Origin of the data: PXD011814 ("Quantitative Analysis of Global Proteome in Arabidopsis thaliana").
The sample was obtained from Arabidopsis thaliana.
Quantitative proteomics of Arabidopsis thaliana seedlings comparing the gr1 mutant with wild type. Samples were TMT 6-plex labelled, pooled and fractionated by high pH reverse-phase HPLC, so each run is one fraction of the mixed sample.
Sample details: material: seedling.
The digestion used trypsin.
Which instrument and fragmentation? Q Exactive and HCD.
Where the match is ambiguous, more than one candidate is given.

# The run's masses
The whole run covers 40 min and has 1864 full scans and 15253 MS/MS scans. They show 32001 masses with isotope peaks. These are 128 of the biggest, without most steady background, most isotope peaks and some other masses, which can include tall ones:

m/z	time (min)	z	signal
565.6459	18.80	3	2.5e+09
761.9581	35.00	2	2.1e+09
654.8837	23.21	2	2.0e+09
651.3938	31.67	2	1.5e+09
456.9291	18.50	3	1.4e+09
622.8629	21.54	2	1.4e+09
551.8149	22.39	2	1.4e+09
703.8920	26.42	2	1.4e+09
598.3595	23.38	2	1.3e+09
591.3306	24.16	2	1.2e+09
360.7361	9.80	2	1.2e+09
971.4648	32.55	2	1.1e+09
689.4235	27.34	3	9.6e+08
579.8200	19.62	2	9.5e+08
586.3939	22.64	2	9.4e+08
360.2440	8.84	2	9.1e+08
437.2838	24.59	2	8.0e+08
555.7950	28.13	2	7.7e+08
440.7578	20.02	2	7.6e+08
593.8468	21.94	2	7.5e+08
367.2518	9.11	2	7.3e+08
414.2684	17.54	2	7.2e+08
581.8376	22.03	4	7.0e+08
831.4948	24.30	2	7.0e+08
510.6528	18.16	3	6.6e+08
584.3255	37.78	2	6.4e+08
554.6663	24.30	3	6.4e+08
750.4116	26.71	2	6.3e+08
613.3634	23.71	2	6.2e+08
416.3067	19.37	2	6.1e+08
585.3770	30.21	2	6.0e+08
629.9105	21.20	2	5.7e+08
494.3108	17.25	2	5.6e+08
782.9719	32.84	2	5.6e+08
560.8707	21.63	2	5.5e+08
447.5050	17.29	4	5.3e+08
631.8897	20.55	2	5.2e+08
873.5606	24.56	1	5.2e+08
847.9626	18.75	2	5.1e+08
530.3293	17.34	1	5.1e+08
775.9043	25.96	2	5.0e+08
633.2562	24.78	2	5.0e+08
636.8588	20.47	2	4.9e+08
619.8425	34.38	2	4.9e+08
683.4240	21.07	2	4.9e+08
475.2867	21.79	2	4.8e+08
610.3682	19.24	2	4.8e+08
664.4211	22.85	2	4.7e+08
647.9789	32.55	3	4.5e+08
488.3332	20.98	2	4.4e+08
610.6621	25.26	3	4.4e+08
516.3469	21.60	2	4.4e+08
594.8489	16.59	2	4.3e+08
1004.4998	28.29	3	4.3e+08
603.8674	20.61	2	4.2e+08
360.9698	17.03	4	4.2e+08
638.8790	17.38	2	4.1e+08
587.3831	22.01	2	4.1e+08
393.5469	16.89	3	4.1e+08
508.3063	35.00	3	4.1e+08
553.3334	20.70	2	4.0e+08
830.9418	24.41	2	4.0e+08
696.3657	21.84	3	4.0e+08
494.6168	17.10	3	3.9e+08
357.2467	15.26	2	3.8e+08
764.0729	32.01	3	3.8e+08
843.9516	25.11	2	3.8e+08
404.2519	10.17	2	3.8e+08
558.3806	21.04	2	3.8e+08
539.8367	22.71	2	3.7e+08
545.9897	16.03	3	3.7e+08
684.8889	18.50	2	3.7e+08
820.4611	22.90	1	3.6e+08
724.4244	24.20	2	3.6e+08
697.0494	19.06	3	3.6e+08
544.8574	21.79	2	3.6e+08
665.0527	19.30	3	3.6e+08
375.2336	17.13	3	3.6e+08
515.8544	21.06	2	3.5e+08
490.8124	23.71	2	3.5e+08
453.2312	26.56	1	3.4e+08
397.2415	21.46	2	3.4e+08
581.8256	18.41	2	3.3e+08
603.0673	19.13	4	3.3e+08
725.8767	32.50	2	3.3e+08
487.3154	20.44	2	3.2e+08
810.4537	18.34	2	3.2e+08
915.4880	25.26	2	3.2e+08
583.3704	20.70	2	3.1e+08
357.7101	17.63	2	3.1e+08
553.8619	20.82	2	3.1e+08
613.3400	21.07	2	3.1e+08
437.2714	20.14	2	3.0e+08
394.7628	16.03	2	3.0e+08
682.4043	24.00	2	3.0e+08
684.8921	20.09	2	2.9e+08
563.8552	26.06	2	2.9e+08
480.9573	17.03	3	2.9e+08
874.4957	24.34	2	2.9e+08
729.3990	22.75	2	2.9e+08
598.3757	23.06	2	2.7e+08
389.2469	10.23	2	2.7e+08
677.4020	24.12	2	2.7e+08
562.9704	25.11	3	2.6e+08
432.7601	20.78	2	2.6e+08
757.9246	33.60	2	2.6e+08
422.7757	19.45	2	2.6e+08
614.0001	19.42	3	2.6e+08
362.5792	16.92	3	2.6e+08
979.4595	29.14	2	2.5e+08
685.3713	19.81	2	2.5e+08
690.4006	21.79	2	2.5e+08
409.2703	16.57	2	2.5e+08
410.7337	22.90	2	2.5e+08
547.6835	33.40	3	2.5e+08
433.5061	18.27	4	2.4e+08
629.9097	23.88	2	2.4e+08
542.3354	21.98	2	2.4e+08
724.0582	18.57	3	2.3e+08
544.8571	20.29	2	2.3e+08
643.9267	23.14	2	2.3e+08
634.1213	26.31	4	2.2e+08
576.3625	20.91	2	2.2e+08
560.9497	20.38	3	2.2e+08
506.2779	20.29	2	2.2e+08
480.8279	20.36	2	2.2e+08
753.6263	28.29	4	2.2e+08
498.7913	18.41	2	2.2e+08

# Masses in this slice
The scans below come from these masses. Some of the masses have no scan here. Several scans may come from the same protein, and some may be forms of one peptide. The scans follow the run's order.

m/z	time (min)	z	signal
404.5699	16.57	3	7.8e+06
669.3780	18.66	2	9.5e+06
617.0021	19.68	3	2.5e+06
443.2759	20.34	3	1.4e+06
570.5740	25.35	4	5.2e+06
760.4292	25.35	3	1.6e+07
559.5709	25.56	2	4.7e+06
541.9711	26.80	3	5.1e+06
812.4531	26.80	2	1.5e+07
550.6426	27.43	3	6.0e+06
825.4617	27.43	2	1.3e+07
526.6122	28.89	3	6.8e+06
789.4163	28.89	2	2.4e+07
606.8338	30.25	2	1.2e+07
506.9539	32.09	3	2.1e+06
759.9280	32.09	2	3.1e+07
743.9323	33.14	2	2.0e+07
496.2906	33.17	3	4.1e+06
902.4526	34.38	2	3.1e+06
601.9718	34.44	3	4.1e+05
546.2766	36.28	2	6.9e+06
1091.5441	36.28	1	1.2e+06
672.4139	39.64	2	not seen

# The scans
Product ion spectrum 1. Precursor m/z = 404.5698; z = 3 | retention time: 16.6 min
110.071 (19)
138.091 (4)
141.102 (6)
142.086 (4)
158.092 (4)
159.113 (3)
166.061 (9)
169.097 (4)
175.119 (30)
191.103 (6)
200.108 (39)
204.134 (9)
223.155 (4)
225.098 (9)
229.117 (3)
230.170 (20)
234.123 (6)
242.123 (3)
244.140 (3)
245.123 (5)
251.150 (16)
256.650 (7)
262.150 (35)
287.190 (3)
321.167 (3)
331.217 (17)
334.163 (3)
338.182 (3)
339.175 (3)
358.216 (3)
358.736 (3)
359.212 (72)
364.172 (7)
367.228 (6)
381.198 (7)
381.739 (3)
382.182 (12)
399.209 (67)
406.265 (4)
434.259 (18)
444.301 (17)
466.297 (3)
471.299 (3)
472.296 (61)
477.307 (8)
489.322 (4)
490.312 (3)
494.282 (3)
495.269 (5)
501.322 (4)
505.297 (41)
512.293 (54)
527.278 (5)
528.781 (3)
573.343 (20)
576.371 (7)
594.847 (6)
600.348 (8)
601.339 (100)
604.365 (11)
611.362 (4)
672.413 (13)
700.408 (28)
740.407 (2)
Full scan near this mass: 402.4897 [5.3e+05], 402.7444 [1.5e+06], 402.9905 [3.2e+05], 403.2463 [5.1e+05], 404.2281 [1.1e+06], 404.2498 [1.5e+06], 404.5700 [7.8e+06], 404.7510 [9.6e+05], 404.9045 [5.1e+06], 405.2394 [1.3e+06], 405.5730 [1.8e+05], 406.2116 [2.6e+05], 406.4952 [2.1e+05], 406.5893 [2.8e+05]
Assignment: (tmt)-ELEVIHSR
Reliability: 99%
Other possibilities: n/a
Protein: Chlorophyll a-b binding protein 2, chloroplastic (LHCB1.1, P0CJ48) (or a close relative)
Peaks accounted for: 110.071: immonium H | 158.092: y1-NH3 | 175.119: y1 | 191.103: y3-H2O(2+) | 200.108: y3(2+) | 223.155: int IH-CO | 225.098: int HS | 229.117: int EV | 230.170: cleaved tag | 244.140: y2-H2O | 245.123: y2-NH3 | 251.150: int IH | 256.650: y4(2+) | 262.150: y2 | 331.217: a1 | 338.182: int IHS | 359.212: b1 | 381.198: y3-H2O | 382.182: y3-NH3 | 399.209: y3 | 444.301: a2 | 472.296: b2 | 494.282: y4-H2O | 495.269: y4-NH3 | 512.293: y4 | 573.343: a3 | 601.339: b3 | 611.362: y5 | 672.413: a4 | 700.408: b4 | 740.407: y6

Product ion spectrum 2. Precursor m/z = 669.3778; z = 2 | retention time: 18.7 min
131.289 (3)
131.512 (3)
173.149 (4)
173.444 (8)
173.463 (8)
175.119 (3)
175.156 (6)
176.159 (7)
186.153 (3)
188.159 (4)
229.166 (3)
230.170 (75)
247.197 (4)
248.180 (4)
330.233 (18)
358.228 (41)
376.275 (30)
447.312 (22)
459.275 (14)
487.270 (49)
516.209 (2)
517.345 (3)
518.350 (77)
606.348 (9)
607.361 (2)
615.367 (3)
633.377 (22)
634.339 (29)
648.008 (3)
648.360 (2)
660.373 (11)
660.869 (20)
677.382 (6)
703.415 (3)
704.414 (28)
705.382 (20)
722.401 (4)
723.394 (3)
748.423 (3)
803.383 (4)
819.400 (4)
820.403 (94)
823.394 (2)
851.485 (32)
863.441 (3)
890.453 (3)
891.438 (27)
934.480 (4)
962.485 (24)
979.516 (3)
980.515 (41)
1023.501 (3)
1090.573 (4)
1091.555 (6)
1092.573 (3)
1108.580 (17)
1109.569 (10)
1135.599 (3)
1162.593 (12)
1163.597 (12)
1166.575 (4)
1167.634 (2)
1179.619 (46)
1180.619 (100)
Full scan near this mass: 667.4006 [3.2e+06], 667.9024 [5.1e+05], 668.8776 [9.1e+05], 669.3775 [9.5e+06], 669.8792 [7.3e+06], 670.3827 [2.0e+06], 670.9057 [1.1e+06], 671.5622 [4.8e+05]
Assignment: (tmt)-QEFADAAK(tmt)
Reliability: 99%
Other possibilities: n/a
Protein: Gamma-glutamyl peptidase 1 (GGP1, Q9M0A7)
Peaks accounted for: 230.170: cleaved tag | 330.233: a1 | 358.228: b1 | 376.275: y1 | 447.312: y2 | 459.275: a2 | 487.270: b2 | 518.350: y3 | 606.348: a3 | 615.367: y4-H2O | 633.377: y4 | 634.339: b3 | 660.373: precursor-H2O(2+) | 660.869: precursor-NH3(2+) | 677.382: a4 | 704.414: y5 | 705.382: b4 | 803.383: b5-NH3 | 820.403: b5 | 851.485: y6 | 863.441: a6 | 891.438: b6 | 934.480: a7 | 962.485: b7 | 980.515: y7

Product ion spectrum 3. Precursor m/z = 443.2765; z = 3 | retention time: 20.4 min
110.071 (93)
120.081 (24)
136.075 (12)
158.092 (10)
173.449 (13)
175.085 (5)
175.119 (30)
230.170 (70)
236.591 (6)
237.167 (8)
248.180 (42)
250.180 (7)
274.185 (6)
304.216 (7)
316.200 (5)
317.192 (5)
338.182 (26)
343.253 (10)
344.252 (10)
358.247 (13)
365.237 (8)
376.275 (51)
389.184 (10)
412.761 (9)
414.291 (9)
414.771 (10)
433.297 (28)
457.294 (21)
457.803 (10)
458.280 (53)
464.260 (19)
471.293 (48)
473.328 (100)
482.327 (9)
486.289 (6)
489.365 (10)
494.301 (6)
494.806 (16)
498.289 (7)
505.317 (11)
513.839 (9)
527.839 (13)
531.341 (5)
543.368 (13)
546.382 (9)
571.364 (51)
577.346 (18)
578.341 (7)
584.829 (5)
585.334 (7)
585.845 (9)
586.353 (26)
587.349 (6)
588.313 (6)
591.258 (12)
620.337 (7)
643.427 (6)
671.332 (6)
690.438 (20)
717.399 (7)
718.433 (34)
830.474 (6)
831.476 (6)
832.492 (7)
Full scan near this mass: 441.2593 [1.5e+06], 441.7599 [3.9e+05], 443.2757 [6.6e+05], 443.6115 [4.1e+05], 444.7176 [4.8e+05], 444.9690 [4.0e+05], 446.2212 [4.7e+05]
Assignment: no peptide assigned

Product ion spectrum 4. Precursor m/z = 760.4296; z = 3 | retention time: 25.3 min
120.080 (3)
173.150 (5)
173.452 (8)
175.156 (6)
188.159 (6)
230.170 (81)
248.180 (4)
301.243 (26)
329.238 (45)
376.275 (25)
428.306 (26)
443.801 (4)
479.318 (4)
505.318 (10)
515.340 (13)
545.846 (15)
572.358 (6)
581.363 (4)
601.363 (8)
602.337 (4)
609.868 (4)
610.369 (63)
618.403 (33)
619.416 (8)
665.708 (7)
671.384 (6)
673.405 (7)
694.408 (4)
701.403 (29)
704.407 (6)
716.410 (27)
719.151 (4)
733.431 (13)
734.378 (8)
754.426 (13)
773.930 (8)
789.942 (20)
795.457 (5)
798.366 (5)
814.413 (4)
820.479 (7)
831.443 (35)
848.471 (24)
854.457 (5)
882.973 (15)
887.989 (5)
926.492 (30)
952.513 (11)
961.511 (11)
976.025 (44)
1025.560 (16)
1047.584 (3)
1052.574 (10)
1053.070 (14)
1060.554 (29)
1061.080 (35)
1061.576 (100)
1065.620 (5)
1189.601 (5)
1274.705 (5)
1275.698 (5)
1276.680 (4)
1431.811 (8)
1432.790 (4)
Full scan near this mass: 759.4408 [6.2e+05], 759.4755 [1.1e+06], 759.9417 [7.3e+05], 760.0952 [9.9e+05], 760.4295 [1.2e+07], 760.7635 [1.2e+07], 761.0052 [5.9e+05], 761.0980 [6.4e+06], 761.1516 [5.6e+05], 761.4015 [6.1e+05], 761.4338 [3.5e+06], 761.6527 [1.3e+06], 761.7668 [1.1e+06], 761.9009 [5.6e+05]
Assignment: (tmt)-VVSGEFPDEK(tmt)DLEK(tmt)
Reliability: 99%
Other possibilities: n/a
Protein: Gamma-glutamyl peptidase 1 (GGP1, Q9M0A7)
Peaks accounted for: 120.080: immonium F | 230.170: cleaved tag | 301.243: a1 | 329.238: b1 | 376.275: y1 | 428.306: b2 | 505.318: y2 | 515.340: b3 | 545.846: y5(2+) | 572.358: b4 | 601.363: y6-H2O(2+) | 602.337: int DEK(tmt) | 610.369: y6(2+) | 618.403: y3 | 673.405: a5 | 701.403: b5 | 716.410: y8(2+) | 733.431: y4 | 754.426: precursor-H2O(3+) | 773.930: b10(2+) | 789.942: y9(2+) | 814.413: int PDEK(tmt)D | 820.479: a6 | 831.443: b11(2+) | 848.471: b6 | 854.457: y10(2+) | 882.973: y11(2+) | 887.989: b12(2+) | 926.492: y12(2+) | 952.513: b13(2+) | 976.025: y13(2+) | 1060.554: b8 | 1189.601: b9 | 1431.811: y8

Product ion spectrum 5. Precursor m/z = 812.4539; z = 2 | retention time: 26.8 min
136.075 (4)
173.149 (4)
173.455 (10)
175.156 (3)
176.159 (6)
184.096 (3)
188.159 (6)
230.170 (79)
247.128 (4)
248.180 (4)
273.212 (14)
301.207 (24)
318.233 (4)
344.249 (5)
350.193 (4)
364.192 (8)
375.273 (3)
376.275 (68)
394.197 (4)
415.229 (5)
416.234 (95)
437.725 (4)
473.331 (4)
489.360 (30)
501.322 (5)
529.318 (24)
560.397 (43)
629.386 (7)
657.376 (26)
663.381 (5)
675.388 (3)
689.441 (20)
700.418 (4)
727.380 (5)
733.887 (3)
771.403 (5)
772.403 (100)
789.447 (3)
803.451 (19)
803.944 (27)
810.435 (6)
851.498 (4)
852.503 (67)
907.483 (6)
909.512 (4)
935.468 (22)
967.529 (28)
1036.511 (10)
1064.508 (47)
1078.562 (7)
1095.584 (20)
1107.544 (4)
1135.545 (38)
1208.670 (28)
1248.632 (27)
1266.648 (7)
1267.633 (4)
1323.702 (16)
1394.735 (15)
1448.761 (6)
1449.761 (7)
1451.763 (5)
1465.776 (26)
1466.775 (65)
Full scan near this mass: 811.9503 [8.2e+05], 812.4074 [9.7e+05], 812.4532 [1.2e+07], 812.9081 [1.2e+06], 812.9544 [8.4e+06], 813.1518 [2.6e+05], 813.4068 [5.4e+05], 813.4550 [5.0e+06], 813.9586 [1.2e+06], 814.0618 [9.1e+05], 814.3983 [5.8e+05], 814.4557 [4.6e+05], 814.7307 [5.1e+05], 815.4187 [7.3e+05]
Assignment: (tmt)-ADLQDYEALK(tmt)
Reliability: 99%
Other possibilities: n/a
Protein: Cinnamoyl-CoA reductase 1 (CCR1, Q9S9N9)
Peaks accounted for: 136.075: immonium Y | 230.170: cleaved tag | 273.212: a1 | 301.207: b1 | 376.275: y1 | 416.234: b2 | 489.360: y2 | 501.322: a3 | 529.318: b3 | 560.397: y3 | 657.376: b4 | 689.441: y4 | 772.403: b5 | 803.451: precursor-H2O(2+) | 803.944: precursor-NH3(2+) | 852.503: y5 | 935.468: b6 | 967.529: y6 | 1036.511: a7 | 1064.508: b7 | 1078.562: y7-NH3 | 1095.584: y7 | 1107.544: a8 | 1135.545: b8 | 1208.670: y8 | 1248.632: b9 | 1323.702: y9

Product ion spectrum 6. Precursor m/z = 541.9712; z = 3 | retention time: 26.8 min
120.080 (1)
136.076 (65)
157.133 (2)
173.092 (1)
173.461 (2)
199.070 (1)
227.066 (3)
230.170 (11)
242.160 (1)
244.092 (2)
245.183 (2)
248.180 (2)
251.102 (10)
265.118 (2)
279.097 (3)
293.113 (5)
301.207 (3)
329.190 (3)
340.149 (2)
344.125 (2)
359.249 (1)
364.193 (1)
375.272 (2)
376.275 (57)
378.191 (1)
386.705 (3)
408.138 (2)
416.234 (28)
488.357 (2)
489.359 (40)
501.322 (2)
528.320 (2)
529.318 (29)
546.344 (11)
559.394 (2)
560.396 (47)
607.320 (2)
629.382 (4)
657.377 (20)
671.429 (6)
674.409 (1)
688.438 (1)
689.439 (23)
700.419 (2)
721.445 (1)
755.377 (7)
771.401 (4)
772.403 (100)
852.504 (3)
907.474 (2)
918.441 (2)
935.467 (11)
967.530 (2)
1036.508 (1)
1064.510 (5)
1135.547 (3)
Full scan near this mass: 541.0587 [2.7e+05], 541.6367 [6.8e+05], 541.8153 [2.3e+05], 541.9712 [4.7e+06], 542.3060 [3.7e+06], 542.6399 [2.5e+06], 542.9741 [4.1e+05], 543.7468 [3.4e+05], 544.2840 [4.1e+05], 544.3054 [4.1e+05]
Same neutral mass as scan 5, in a different charge state and at about the same time. Recurring here: scan 5's b7, b8, y1, y2, y3, y4, y5 and y6.
Assignment: (tmt)-ADLQDYEALK(tmt)
Reliability: 99%
Other possibilities: n/a
Protein: Cinnamoyl-CoA reductase 1 (CCR1, Q9S9N9)
Peaks accounted for: 136.076: immonium Y | 230.170: cleaved tag | 244.092: int QD | 245.183: y2(2+) | 251.102: int DY-CO | 265.118: int YE-CO | 279.097: int DY | 293.113: int YE | 301.207: b1 | 359.249: y1-NH3 | 376.275: y1 | 408.138: int DYE | 416.234: b2 | 489.359: y2 | 501.322: a3 | 529.318: b3 | 560.396: y3 | 629.382: a4 | 657.377: b4 | 671.429: y4-H2O | 689.439: y4 | 755.377: b5-NH3 | 772.403: b5 | 852.504: y5 | 907.474: a6 | 918.441: b6-NH3 | 935.467: b6 | 967.530: y6 | 1036.508: a7 | 1064.510: b7 | 1135.547: b8

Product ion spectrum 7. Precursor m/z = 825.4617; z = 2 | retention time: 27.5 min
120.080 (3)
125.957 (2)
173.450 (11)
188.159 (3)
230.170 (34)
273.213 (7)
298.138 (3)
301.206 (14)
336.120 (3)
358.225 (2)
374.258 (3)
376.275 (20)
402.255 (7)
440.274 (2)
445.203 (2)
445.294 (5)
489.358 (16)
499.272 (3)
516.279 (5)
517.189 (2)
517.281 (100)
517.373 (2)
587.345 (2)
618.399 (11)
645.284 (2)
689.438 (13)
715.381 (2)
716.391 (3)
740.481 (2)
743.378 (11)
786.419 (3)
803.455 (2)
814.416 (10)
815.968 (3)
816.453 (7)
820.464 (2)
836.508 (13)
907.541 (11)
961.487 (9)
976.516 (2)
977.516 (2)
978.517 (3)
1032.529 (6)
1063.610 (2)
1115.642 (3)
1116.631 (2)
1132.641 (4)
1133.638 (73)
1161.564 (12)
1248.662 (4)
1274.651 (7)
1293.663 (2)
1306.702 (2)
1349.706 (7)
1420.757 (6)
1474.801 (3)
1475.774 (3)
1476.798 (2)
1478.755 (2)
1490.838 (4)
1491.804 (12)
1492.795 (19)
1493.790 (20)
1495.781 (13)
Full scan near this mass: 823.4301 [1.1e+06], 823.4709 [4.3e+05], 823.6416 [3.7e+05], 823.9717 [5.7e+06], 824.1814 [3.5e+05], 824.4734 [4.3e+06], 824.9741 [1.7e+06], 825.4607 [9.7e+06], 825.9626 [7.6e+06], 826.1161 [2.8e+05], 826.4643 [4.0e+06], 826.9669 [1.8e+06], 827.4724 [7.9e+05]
Assignment: (tmt)-ATDPEAFAELK(tmt)
Reliability: 99%
Other possibilities: n/a
Protein: Chlorophyll a-b binding protein 2, chloroplastic (LHCB1.1, P0CJ48) (or a close relative)
Peaks accounted for: 120.080: immonium F | 230.170: cleaved tag | 273.213: a1 | 298.138: int PEA | 301.206: b1 | 374.258: a2 | 376.275: y1 | 402.255: b2 | 489.358: y2 | 499.272: b3-H2O | 517.281: b3 | 618.399: y3 | 645.284: int PEAFAE | 689.438: y4 | 715.381: a5 | 743.378: b5 | 786.419: a6 | 814.416: b6 | 816.453: precursor-H2O(2+) | 836.508: y5 | 907.541: y6 | 961.487: b7 | 1032.529: b8 | 1115.642: y8-H2O | 1133.638: y8 | 1161.564: b9 | 1248.662: y9 | 1274.651: b10 | 1349.706: y10

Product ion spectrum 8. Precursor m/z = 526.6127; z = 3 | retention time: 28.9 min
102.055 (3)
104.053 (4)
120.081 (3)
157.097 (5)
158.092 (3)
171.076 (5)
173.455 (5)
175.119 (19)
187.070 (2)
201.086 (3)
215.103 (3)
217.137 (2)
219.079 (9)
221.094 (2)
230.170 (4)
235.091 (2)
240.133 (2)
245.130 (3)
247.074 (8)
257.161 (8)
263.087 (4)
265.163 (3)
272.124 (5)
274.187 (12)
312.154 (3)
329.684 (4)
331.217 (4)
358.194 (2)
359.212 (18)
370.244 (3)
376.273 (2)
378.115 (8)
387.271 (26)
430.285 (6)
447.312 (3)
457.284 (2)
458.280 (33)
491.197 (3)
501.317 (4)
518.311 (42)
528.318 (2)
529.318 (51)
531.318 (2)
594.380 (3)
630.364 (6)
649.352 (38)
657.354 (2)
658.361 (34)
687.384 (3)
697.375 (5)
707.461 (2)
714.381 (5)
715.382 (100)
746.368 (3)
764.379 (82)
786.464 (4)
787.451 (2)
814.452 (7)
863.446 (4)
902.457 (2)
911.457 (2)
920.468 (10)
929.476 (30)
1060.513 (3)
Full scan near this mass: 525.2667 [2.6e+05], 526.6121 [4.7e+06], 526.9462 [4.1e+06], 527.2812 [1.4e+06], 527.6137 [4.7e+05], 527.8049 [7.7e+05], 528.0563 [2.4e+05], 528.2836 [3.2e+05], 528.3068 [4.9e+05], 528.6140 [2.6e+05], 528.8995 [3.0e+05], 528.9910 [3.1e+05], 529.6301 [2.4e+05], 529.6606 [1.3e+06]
Assignment: (tmt)-EVAEGVDMMIVR
Reliability: 99%
Other possibilities: n/a
Protein: 3-isopropylmalate dehydrogenase 1, chloroplastic (IMDH1, Q9FMT1)
Peaks accounted for: 102.055: immonium E | 104.053: immonium M | 157.097: int GV | 158.092: y1-NH3 | 175.119: y1 | 187.070: int EG | 201.086: int AE | 215.103: int VD | 217.137: int MI-CO | 219.079: int DM-CO | 230.170: cleaved tag | 235.091: int MM-CO | 245.130: int MI | 247.074: int DM | 257.161: y2-NH3 | 263.087: int MM | 272.124: int GVD | 274.187: y2 | 331.217: a1 | 359.212: b1 | 370.244: y3-NH3 | 378.115: int DMM | 387.271: y3 | 430.285: a2 | 458.280: b2 | 491.197: int DMMI | 518.311: y4 | 529.318: b3 | 630.364: a4 | 649.352: y5 | 658.361: b4 | 687.384: a5 | 697.375: b5-H2O | 715.382: b5 | 746.368: y6-H2O | 764.379: y6 | 814.452: b6 | 863.446: y7 | 902.457: y8-H2O | 911.457: b7-H2O | 920.468: y8 | 929.476: b7 | 1060.513: b8

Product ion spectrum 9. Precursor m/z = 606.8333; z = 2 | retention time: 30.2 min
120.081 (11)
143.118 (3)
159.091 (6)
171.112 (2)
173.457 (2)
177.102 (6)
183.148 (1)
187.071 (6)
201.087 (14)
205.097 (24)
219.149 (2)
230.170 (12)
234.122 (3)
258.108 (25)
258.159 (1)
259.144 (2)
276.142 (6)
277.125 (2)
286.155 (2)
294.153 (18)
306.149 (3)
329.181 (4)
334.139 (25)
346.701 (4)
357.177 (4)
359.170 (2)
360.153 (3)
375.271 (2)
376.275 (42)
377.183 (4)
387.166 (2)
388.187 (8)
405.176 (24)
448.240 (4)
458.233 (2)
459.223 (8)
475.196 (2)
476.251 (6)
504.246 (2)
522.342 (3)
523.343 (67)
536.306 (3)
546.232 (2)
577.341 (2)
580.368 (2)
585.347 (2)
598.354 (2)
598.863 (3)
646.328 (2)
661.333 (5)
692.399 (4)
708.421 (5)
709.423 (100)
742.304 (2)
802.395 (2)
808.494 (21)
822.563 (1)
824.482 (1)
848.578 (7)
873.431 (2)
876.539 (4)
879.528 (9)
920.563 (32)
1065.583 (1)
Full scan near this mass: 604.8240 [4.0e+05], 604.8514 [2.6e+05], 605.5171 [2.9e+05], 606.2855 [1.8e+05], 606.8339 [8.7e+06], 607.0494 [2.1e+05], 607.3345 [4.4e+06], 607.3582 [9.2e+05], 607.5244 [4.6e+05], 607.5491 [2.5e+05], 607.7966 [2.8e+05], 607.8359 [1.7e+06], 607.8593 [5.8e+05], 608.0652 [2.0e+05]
Assignment: FGEAVWFK(tmt)
Reliability: 99%
Other possibilities: n/a
Protein: Chlorophyll a-b binding protein 2, chloroplastic (LHCB1.1, P0CJ48) (or a close relative)
Peaks accounted for: 120.081: immonium F | 143.118: int AV-CO | 159.091: immonium W | 171.112: int AV | 177.102: a2 | 187.071: int GE | 201.087: int EA | 205.097: b2 | 230.170: cleaved tag | 258.108: int GEA | 258.159: int VW-CO | 286.155: int VW | 334.139: b3 | 357.177: int GEAV | 376.275: y1 | 377.183: a4 | 387.166: b4-H2O | 405.176: b4 | 476.251: a5 | 504.246: b5 | 523.343: y2 | 692.399: y3-NH3 | 709.423: y3 | 808.494: y4 | 879.528: y5 | 1065.583: y7

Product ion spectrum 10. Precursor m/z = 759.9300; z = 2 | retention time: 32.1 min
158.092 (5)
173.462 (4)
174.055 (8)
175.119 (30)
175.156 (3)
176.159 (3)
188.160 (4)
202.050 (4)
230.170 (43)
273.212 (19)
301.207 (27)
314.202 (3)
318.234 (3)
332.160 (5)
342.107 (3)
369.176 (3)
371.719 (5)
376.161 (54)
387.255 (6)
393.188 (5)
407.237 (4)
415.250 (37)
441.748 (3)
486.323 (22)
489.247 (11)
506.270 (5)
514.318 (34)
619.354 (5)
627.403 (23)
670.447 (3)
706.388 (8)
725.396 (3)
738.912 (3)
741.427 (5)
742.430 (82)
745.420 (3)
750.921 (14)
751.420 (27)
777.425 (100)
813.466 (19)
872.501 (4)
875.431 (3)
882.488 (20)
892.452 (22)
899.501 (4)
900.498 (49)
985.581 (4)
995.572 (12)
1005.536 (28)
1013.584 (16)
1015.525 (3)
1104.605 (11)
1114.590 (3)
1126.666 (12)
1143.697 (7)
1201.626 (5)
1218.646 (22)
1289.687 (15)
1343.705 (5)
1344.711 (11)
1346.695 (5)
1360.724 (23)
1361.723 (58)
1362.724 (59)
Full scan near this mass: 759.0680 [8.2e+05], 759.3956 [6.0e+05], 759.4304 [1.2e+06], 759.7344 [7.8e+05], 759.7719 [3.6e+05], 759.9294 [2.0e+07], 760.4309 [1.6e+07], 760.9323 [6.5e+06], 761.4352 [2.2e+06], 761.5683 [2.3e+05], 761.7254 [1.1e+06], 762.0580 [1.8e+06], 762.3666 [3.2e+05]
Assignment: (tmt)-ANVLDASILW(diox)R
Reliability: 90%
Other possibilities: n/a
Protein: 3-isopropylmalate dehydrogenase 1, chloroplastic (IMDH1, Q9FMT1) (or a close relative)
Peaks accounted for: 158.092: y1-NH3 | 175.119: y1 | 230.170: cleaved tag | 273.212: a1 | 301.207: b1 | 332.160: int LW(diox) | 376.161: y2-NH3 | 387.255: a2 | 393.188: y2 | 415.250: b2 | 486.323: a3 | 489.247: y3-NH3 | 506.270: y3 | 514.318: b3 | 619.354: y4 | 627.403: b4 | 706.388: y5 | 725.396: b5-NH3 | 742.430: b5 | 750.921: precursor-H2O(2+) | 751.420: precursor-NH3(2+) | 777.425: y6 | 813.466: b6 | 872.501: a7 | 875.431: y7-NH3 | 882.488: b7-H2O | 892.452: y7 | 900.498: b7 | 985.581: a8 | 995.572: b8-H2O | 1005.536: y8 | 1013.584: b8 | 1104.605: y9 | 1126.666: b9 | 1201.626: y10-NH3 | 1218.646: y10

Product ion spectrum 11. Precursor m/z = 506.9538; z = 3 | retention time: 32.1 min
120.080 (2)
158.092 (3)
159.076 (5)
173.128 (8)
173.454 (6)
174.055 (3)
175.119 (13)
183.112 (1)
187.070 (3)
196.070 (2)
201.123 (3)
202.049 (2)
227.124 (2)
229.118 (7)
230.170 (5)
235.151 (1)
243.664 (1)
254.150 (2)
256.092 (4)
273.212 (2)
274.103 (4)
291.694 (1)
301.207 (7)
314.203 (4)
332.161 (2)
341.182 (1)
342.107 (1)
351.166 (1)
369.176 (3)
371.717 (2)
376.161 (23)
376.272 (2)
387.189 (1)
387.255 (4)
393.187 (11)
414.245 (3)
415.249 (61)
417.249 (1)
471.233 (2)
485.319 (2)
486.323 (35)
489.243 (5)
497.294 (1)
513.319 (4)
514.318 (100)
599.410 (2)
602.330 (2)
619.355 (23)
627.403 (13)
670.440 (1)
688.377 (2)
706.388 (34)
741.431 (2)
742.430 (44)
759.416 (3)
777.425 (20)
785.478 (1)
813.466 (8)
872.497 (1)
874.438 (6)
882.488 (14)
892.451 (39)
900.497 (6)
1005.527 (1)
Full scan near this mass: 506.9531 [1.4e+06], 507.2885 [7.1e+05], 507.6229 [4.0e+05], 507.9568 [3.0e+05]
Same neutral mass as scan 10, in a different charge state and at about the same time. Shared peaks include that scan's b7, y1, y2, y4, y5, y6, y7 and y8.
Assignment: (tmt)-ANVLDASILW(diox)R
Reliability: 90%
Other possibilities: n/a
Protein: 3-isopropylmalate dehydrogenase 1, chloroplastic (IMDH1, Q9FMT1) (or a close relative)
Peaks accounted for: 158.092: y1-NH3 | 159.076: int AS | 173.128: int SI-CO | 175.119: y1 | 183.112: int SI-H2O | 187.070: int DA | 201.123: int SI | 229.118: int LD | 230.170: cleaved tag | 256.092: int DAS-H2O | 273.212: a1 | 274.103: int DAS | 301.207: b1 | 332.161: int LW(diox) | 376.161: y2-NH3 | 387.189: int LDAS | 387.255: a2 | 393.187: y2 | 415.249: b2 | 486.323: a3 | 489.243: y3-NH3 | 497.294: b3-NH3 | 514.318: b3 | 599.410: a4 | 602.330: y4-NH3 | 619.355: y4 | 627.403: b4 | 688.377: y5-H2O | 706.388: y5 | 742.430: b5 | 759.416: y6-H2O | 777.425: y6 | 813.466: b6 | 872.497: a7 | 874.438: y7-H2O | 882.488: b7-H2O | 892.451: y7 | 900.497: b7 | 1005.527: y8

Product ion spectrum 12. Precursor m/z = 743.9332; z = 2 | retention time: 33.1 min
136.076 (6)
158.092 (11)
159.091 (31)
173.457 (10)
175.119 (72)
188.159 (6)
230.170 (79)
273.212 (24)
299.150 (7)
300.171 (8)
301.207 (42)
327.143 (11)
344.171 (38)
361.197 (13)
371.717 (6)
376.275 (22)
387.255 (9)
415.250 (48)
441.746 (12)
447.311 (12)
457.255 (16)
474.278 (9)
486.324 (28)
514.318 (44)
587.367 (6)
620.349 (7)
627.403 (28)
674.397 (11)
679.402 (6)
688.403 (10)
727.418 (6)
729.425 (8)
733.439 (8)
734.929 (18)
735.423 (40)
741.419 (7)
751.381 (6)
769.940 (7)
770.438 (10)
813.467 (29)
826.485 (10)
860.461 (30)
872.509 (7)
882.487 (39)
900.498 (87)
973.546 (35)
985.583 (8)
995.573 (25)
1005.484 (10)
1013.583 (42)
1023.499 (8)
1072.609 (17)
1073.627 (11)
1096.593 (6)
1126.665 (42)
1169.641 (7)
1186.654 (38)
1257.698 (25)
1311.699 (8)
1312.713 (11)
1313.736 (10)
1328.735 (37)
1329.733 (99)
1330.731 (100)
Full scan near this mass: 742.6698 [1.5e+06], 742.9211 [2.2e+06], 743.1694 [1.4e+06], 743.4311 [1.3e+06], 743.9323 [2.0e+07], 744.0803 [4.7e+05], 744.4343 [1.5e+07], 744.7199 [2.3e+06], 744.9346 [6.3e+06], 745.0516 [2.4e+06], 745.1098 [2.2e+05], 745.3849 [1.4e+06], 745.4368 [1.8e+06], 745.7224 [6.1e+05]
Compared with scan 11, this peptide measures about 31.99 Da lighter. Recurring here: that scan's b1, b2, b3, b4, b6, b7 and y1. Shifted by that mass: that scan's y2 to 361.197, y4 to 587.367, y5 to 674.397, y7 to 860.461, y8 to 973.546.
Assignment: (tmt)-ANVLDASILWR
Reliability: 99%
Other possibilities: n/a
Protein: 3-isopropylmalate dehydrogenase 1, chloroplastic (IMDH1, Q9FMT1) (or a close relative)
Peaks accounted for: 158.092: y1-NH3 | 159.091: immonium W | 175.119: y1 | 230.170: cleaved tag | 273.212: a1 | 300.171: int LW | 301.207: b1 | 344.171: y2-NH3 | 361.197: y2 | 387.255: a2 | 415.250: b2 | 457.255: y3-NH3 | 474.278: y3 | 486.324: a3 | 514.318: b3 | 587.367: y4 | 627.403: b4 | 674.397: y5 | 727.418: y6-H2O | 734.929: precursor-H2O(2+) | 735.423: precursor-NH3(2+) | 813.467: b6 | 860.461: y7 | 882.487: b7-H2O | 900.498: b7 | 973.546: y8 | 985.583: a8 | 995.573: b8-H2O | 1013.583: b8 | 1072.609: y9 | 1126.665: b9 | 1186.654: y10

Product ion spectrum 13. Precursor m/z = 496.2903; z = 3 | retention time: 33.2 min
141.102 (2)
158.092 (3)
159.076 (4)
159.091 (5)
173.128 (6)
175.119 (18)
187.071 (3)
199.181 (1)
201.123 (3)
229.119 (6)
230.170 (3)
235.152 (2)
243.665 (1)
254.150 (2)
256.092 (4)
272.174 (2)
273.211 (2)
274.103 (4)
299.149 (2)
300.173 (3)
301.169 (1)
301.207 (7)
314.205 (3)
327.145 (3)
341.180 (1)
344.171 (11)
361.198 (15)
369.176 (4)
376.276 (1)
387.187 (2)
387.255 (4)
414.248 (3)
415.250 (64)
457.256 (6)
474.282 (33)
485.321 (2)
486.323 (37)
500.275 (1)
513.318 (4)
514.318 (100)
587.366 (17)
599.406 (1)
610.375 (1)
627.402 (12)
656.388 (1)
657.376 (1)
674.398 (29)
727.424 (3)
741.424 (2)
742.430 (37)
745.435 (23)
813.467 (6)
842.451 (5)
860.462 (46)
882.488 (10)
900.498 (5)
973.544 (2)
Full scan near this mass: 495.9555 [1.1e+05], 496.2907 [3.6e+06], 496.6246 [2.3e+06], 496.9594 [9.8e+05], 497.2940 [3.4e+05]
Same neutral mass as scan 12, at another charge and at about the same time. Recurring here: scan 12's b7, y1, y2, y3, y4, y5, y7 and y8.
Assignment: (tmt)-ANVLDASILWR
Reliability: 99%
Other possibilities: n/a
Protein: 3-isopropylmalate dehydrogenase 1, chloroplastic (IMDH1, Q9FMT1) (or a close relative)
Peaks accounted for: 158.092: y1-NH3 | 159.076: int AS | 159.091: immonium W | 173.128: int SI-CO | 175.119: y1 | 187.071: int DA | 201.123: int SI | 229.119: int LD | 230.170: cleaved tag | 256.092: int DAS-H2O | 272.174: int LW-CO | 273.211: a1 | 274.103: int DAS | 300.173: int LW | 301.207: b1 | 314.205: int SIL | 344.171: y2-NH3 | 361.198: y2 | 387.187: int LDAS | 387.255: a2 | 415.250: b2 | 457.256: y3-NH3 | 474.282: y3 | 486.323: a3 | 514.318: b3 | 587.366: y4 | 599.406: a4 | 610.375: b4-NH3 | 627.402: b4 | 656.388: y5-H2O | 657.376: y5-NH3 | 674.398: y5 | 727.424: y6-H2O | 742.430: b5 | 745.435: y6 | 813.467: b6 | 842.451: y7-H2O | 860.462: y7 | 882.488: b7-H2O | 900.498: b7 | 973.544: y8

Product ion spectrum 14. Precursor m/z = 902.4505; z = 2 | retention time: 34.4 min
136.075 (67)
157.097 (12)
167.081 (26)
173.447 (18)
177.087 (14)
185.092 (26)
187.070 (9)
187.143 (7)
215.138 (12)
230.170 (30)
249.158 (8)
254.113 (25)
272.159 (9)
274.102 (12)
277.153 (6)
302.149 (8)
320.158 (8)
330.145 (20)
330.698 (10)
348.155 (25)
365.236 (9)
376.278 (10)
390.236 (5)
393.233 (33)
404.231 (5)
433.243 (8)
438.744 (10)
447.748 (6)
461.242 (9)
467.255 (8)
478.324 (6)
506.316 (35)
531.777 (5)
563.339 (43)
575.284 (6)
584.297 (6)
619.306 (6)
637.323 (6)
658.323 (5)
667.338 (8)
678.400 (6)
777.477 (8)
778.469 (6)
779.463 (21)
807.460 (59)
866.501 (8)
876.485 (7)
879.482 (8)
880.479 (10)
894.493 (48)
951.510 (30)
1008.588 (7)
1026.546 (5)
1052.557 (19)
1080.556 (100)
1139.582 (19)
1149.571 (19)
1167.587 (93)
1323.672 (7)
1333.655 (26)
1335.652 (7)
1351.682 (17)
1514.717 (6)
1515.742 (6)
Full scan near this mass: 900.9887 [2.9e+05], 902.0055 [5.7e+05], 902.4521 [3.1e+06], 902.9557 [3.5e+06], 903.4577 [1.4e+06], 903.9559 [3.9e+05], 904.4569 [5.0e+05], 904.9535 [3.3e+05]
Assignment: (tmt)-YLGPFSGESPSYLTG
Reliability: 99%
Other possibilities: n/a
Protein: Chlorophyll a-b binding protein 2, chloroplastic (LHCB1.1, P0CJ48) (or a close relative)
Peaks accounted for: 136.075: immonium Y | 157.097: int SP-CO | 167.081: int SP-H2O | 177.087: y2 | 185.092: int SP | 187.070: int GE | 187.143: int LT-CO | 215.138: int LT | 230.170: cleaved tag | 249.158: int YL-CO | 272.159: y3-H2O | 274.102: int SGE | 277.153: int YL | 302.149: int GPF | 330.145: int PSY-H2O | 348.155: int PSY | 365.236: a1 | 393.233: b1 | 461.242: int PSYL | 478.324: a2 | 506.316: b2 | 563.339: b3 | 619.306: y6-H2O | 637.323: y6 | 779.463: a5 | 807.460: b5 | 866.501: a6 | 876.485: b6-H2O | 894.493: b6 | 951.510: b7 | 1052.557: a8 | 1080.556: b8 | 1149.571: b9-H2O | 1167.587: b9 | 1323.672: a11 | 1333.655: b11-H2O | 1351.682: b11

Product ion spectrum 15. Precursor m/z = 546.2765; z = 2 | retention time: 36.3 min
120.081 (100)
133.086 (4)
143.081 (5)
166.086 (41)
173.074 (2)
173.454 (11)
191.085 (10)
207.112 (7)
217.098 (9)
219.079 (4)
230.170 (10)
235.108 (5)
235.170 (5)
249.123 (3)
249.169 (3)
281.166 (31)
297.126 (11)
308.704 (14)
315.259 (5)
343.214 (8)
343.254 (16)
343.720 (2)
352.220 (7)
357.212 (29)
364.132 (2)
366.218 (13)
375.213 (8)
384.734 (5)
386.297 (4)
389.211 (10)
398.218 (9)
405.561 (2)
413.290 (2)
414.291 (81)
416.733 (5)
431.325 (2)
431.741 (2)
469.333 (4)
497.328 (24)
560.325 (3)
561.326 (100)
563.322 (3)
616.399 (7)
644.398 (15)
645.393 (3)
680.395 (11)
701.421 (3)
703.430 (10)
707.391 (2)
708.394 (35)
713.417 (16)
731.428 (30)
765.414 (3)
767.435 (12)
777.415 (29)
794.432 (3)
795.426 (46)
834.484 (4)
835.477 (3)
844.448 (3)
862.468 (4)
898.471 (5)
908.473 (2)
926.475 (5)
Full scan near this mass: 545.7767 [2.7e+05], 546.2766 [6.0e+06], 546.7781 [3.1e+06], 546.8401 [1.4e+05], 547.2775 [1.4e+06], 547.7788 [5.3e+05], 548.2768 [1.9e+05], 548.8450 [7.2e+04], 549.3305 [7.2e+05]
Assignment: (tmt)-LAM(ox)FSMF
Reliability: 99%
Other possibilities: n/a
Protein: Chlorophyll a-b binding protein 2, chloroplastic (LHCB1.1, P0CJ48) (or a close relative)
Peaks accounted for: 120.081: immonium F | 166.086: y1 | 191.085: int AM(ox)-CO | 207.112: int FS-CO | 217.098: int FS-H2O | 219.079: int AM(ox) | 230.170: cleaved tag | 235.108: int FS | 297.126: y2 | 315.259: a1 | 343.254: b1 | 386.297: a2 | 414.291: b2 | 497.328: b3-CH4SO | 561.326: b3 | 644.398: b4-CH4SO | 680.395: a4 | 708.394: b4 | 731.428: b5-CH4SO | 767.435: a5 | 777.415: b5-H2O | 795.426: b5 | 862.468: b6-CH4SO | 898.471: a6 | 926.475: b6

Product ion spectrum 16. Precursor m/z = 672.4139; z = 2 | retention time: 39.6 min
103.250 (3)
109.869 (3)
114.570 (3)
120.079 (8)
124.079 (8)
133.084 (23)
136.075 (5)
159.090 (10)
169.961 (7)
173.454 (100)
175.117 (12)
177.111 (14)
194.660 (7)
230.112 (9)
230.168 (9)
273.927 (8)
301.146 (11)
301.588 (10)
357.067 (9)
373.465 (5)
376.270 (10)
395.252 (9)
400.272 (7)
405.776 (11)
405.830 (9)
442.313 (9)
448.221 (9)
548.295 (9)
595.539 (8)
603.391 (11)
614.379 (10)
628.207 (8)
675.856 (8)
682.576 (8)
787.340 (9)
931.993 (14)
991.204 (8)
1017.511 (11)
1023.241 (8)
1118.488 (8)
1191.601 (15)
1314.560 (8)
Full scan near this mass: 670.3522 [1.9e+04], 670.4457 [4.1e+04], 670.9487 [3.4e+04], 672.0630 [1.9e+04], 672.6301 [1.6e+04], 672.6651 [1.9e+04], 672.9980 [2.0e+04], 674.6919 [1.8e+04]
Assignment: unidentified

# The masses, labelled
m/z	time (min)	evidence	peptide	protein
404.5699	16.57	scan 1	(tmt)-ELEVIHSR	LHCB1.1 (or a close relative)
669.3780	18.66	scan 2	(tmt)-QEFADAAK(tmt)	GGP1
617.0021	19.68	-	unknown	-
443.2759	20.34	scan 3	unknown	-
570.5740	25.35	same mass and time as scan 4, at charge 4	(tmt)-VVSGEFPDEK(tmt)DLEK(tmt)	GGP1
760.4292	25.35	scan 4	(tmt)-VVSGEFPDEK(tmt)DLEK(tmt)	GGP1
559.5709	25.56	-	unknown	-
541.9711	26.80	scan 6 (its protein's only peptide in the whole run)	(tmt)-ADLQDYEALK(tmt)	CCR1 (rests on one peptide)
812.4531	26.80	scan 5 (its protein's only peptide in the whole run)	(tmt)-ADLQDYEALK(tmt)	CCR1 (rests on one peptide)
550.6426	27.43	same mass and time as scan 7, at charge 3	(tmt)-ATDPEAFAELK(tmt)	LHCB1.1 (or a close relative)
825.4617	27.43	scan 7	(tmt)-ATDPEAFAELK(tmt)	LHCB1.1 (or a close relative)
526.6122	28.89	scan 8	(tmt)-EVAEGVDMMIVR	IMDH1
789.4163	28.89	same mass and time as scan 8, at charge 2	(tmt)-EVAEGVDMMIVR	IMDH1
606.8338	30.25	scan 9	FGEAVWFK(tmt)	LHCB1.1 (or a close relative)
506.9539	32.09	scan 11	(tmt)-ANVLDASILW(diox)R	IMDH1 (or a close relative)
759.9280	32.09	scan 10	(tmt)-ANVLDASILW(diox)R	IMDH1 (or a close relative)
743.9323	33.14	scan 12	(tmt)-ANVLDASILWR	IMDH1 (or a close relative)
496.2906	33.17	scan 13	(tmt)-ANVLDASILWR	IMDH1 (or a close relative)
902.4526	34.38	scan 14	(tmt)-YLGPFSGESPSYLTG	LHCB1.1 (or a close relative)
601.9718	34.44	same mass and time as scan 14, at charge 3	(tmt)-YLGPFSGESPSYLTG	LHCB1.1 (or a close relative)
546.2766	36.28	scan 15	(tmt)-LAM(ox)FSMF	LHCB1.1 (or a close relative)
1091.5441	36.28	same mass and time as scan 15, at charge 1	(tmt)-LAM(ox)FSMF	LHCB1.1 (or a close relative)
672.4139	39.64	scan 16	unknown	-

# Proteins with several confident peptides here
- Scans 1, 7, 9, 14 and 15: 5 peptides of Chlorophyll a-b binding protein 2, chloroplastic (LHCB1.1, P0CJ48). These scans cover residues 58-72, 97-104, 126-133, 202-212 and 221-227 of its 267 residues. Each could also come from a close relative.
- Scans 2 and 4: 2 peptides of Gamma-glutamyl peptidase 1 (GGP1, Q9M0A7). These scans cover residues 46-59 and 215-222 of its 250 residues.
- Scans 8, 10, 11, 12 and 13: 2 peptides of 3-isopropylmalate dehydrogenase 1, chloroplastic (IMDH1, Q9FMT1). These scans cover residues 167-178 and 237-247 of its 409 residues. 1 of the peptides could also come from a close relative.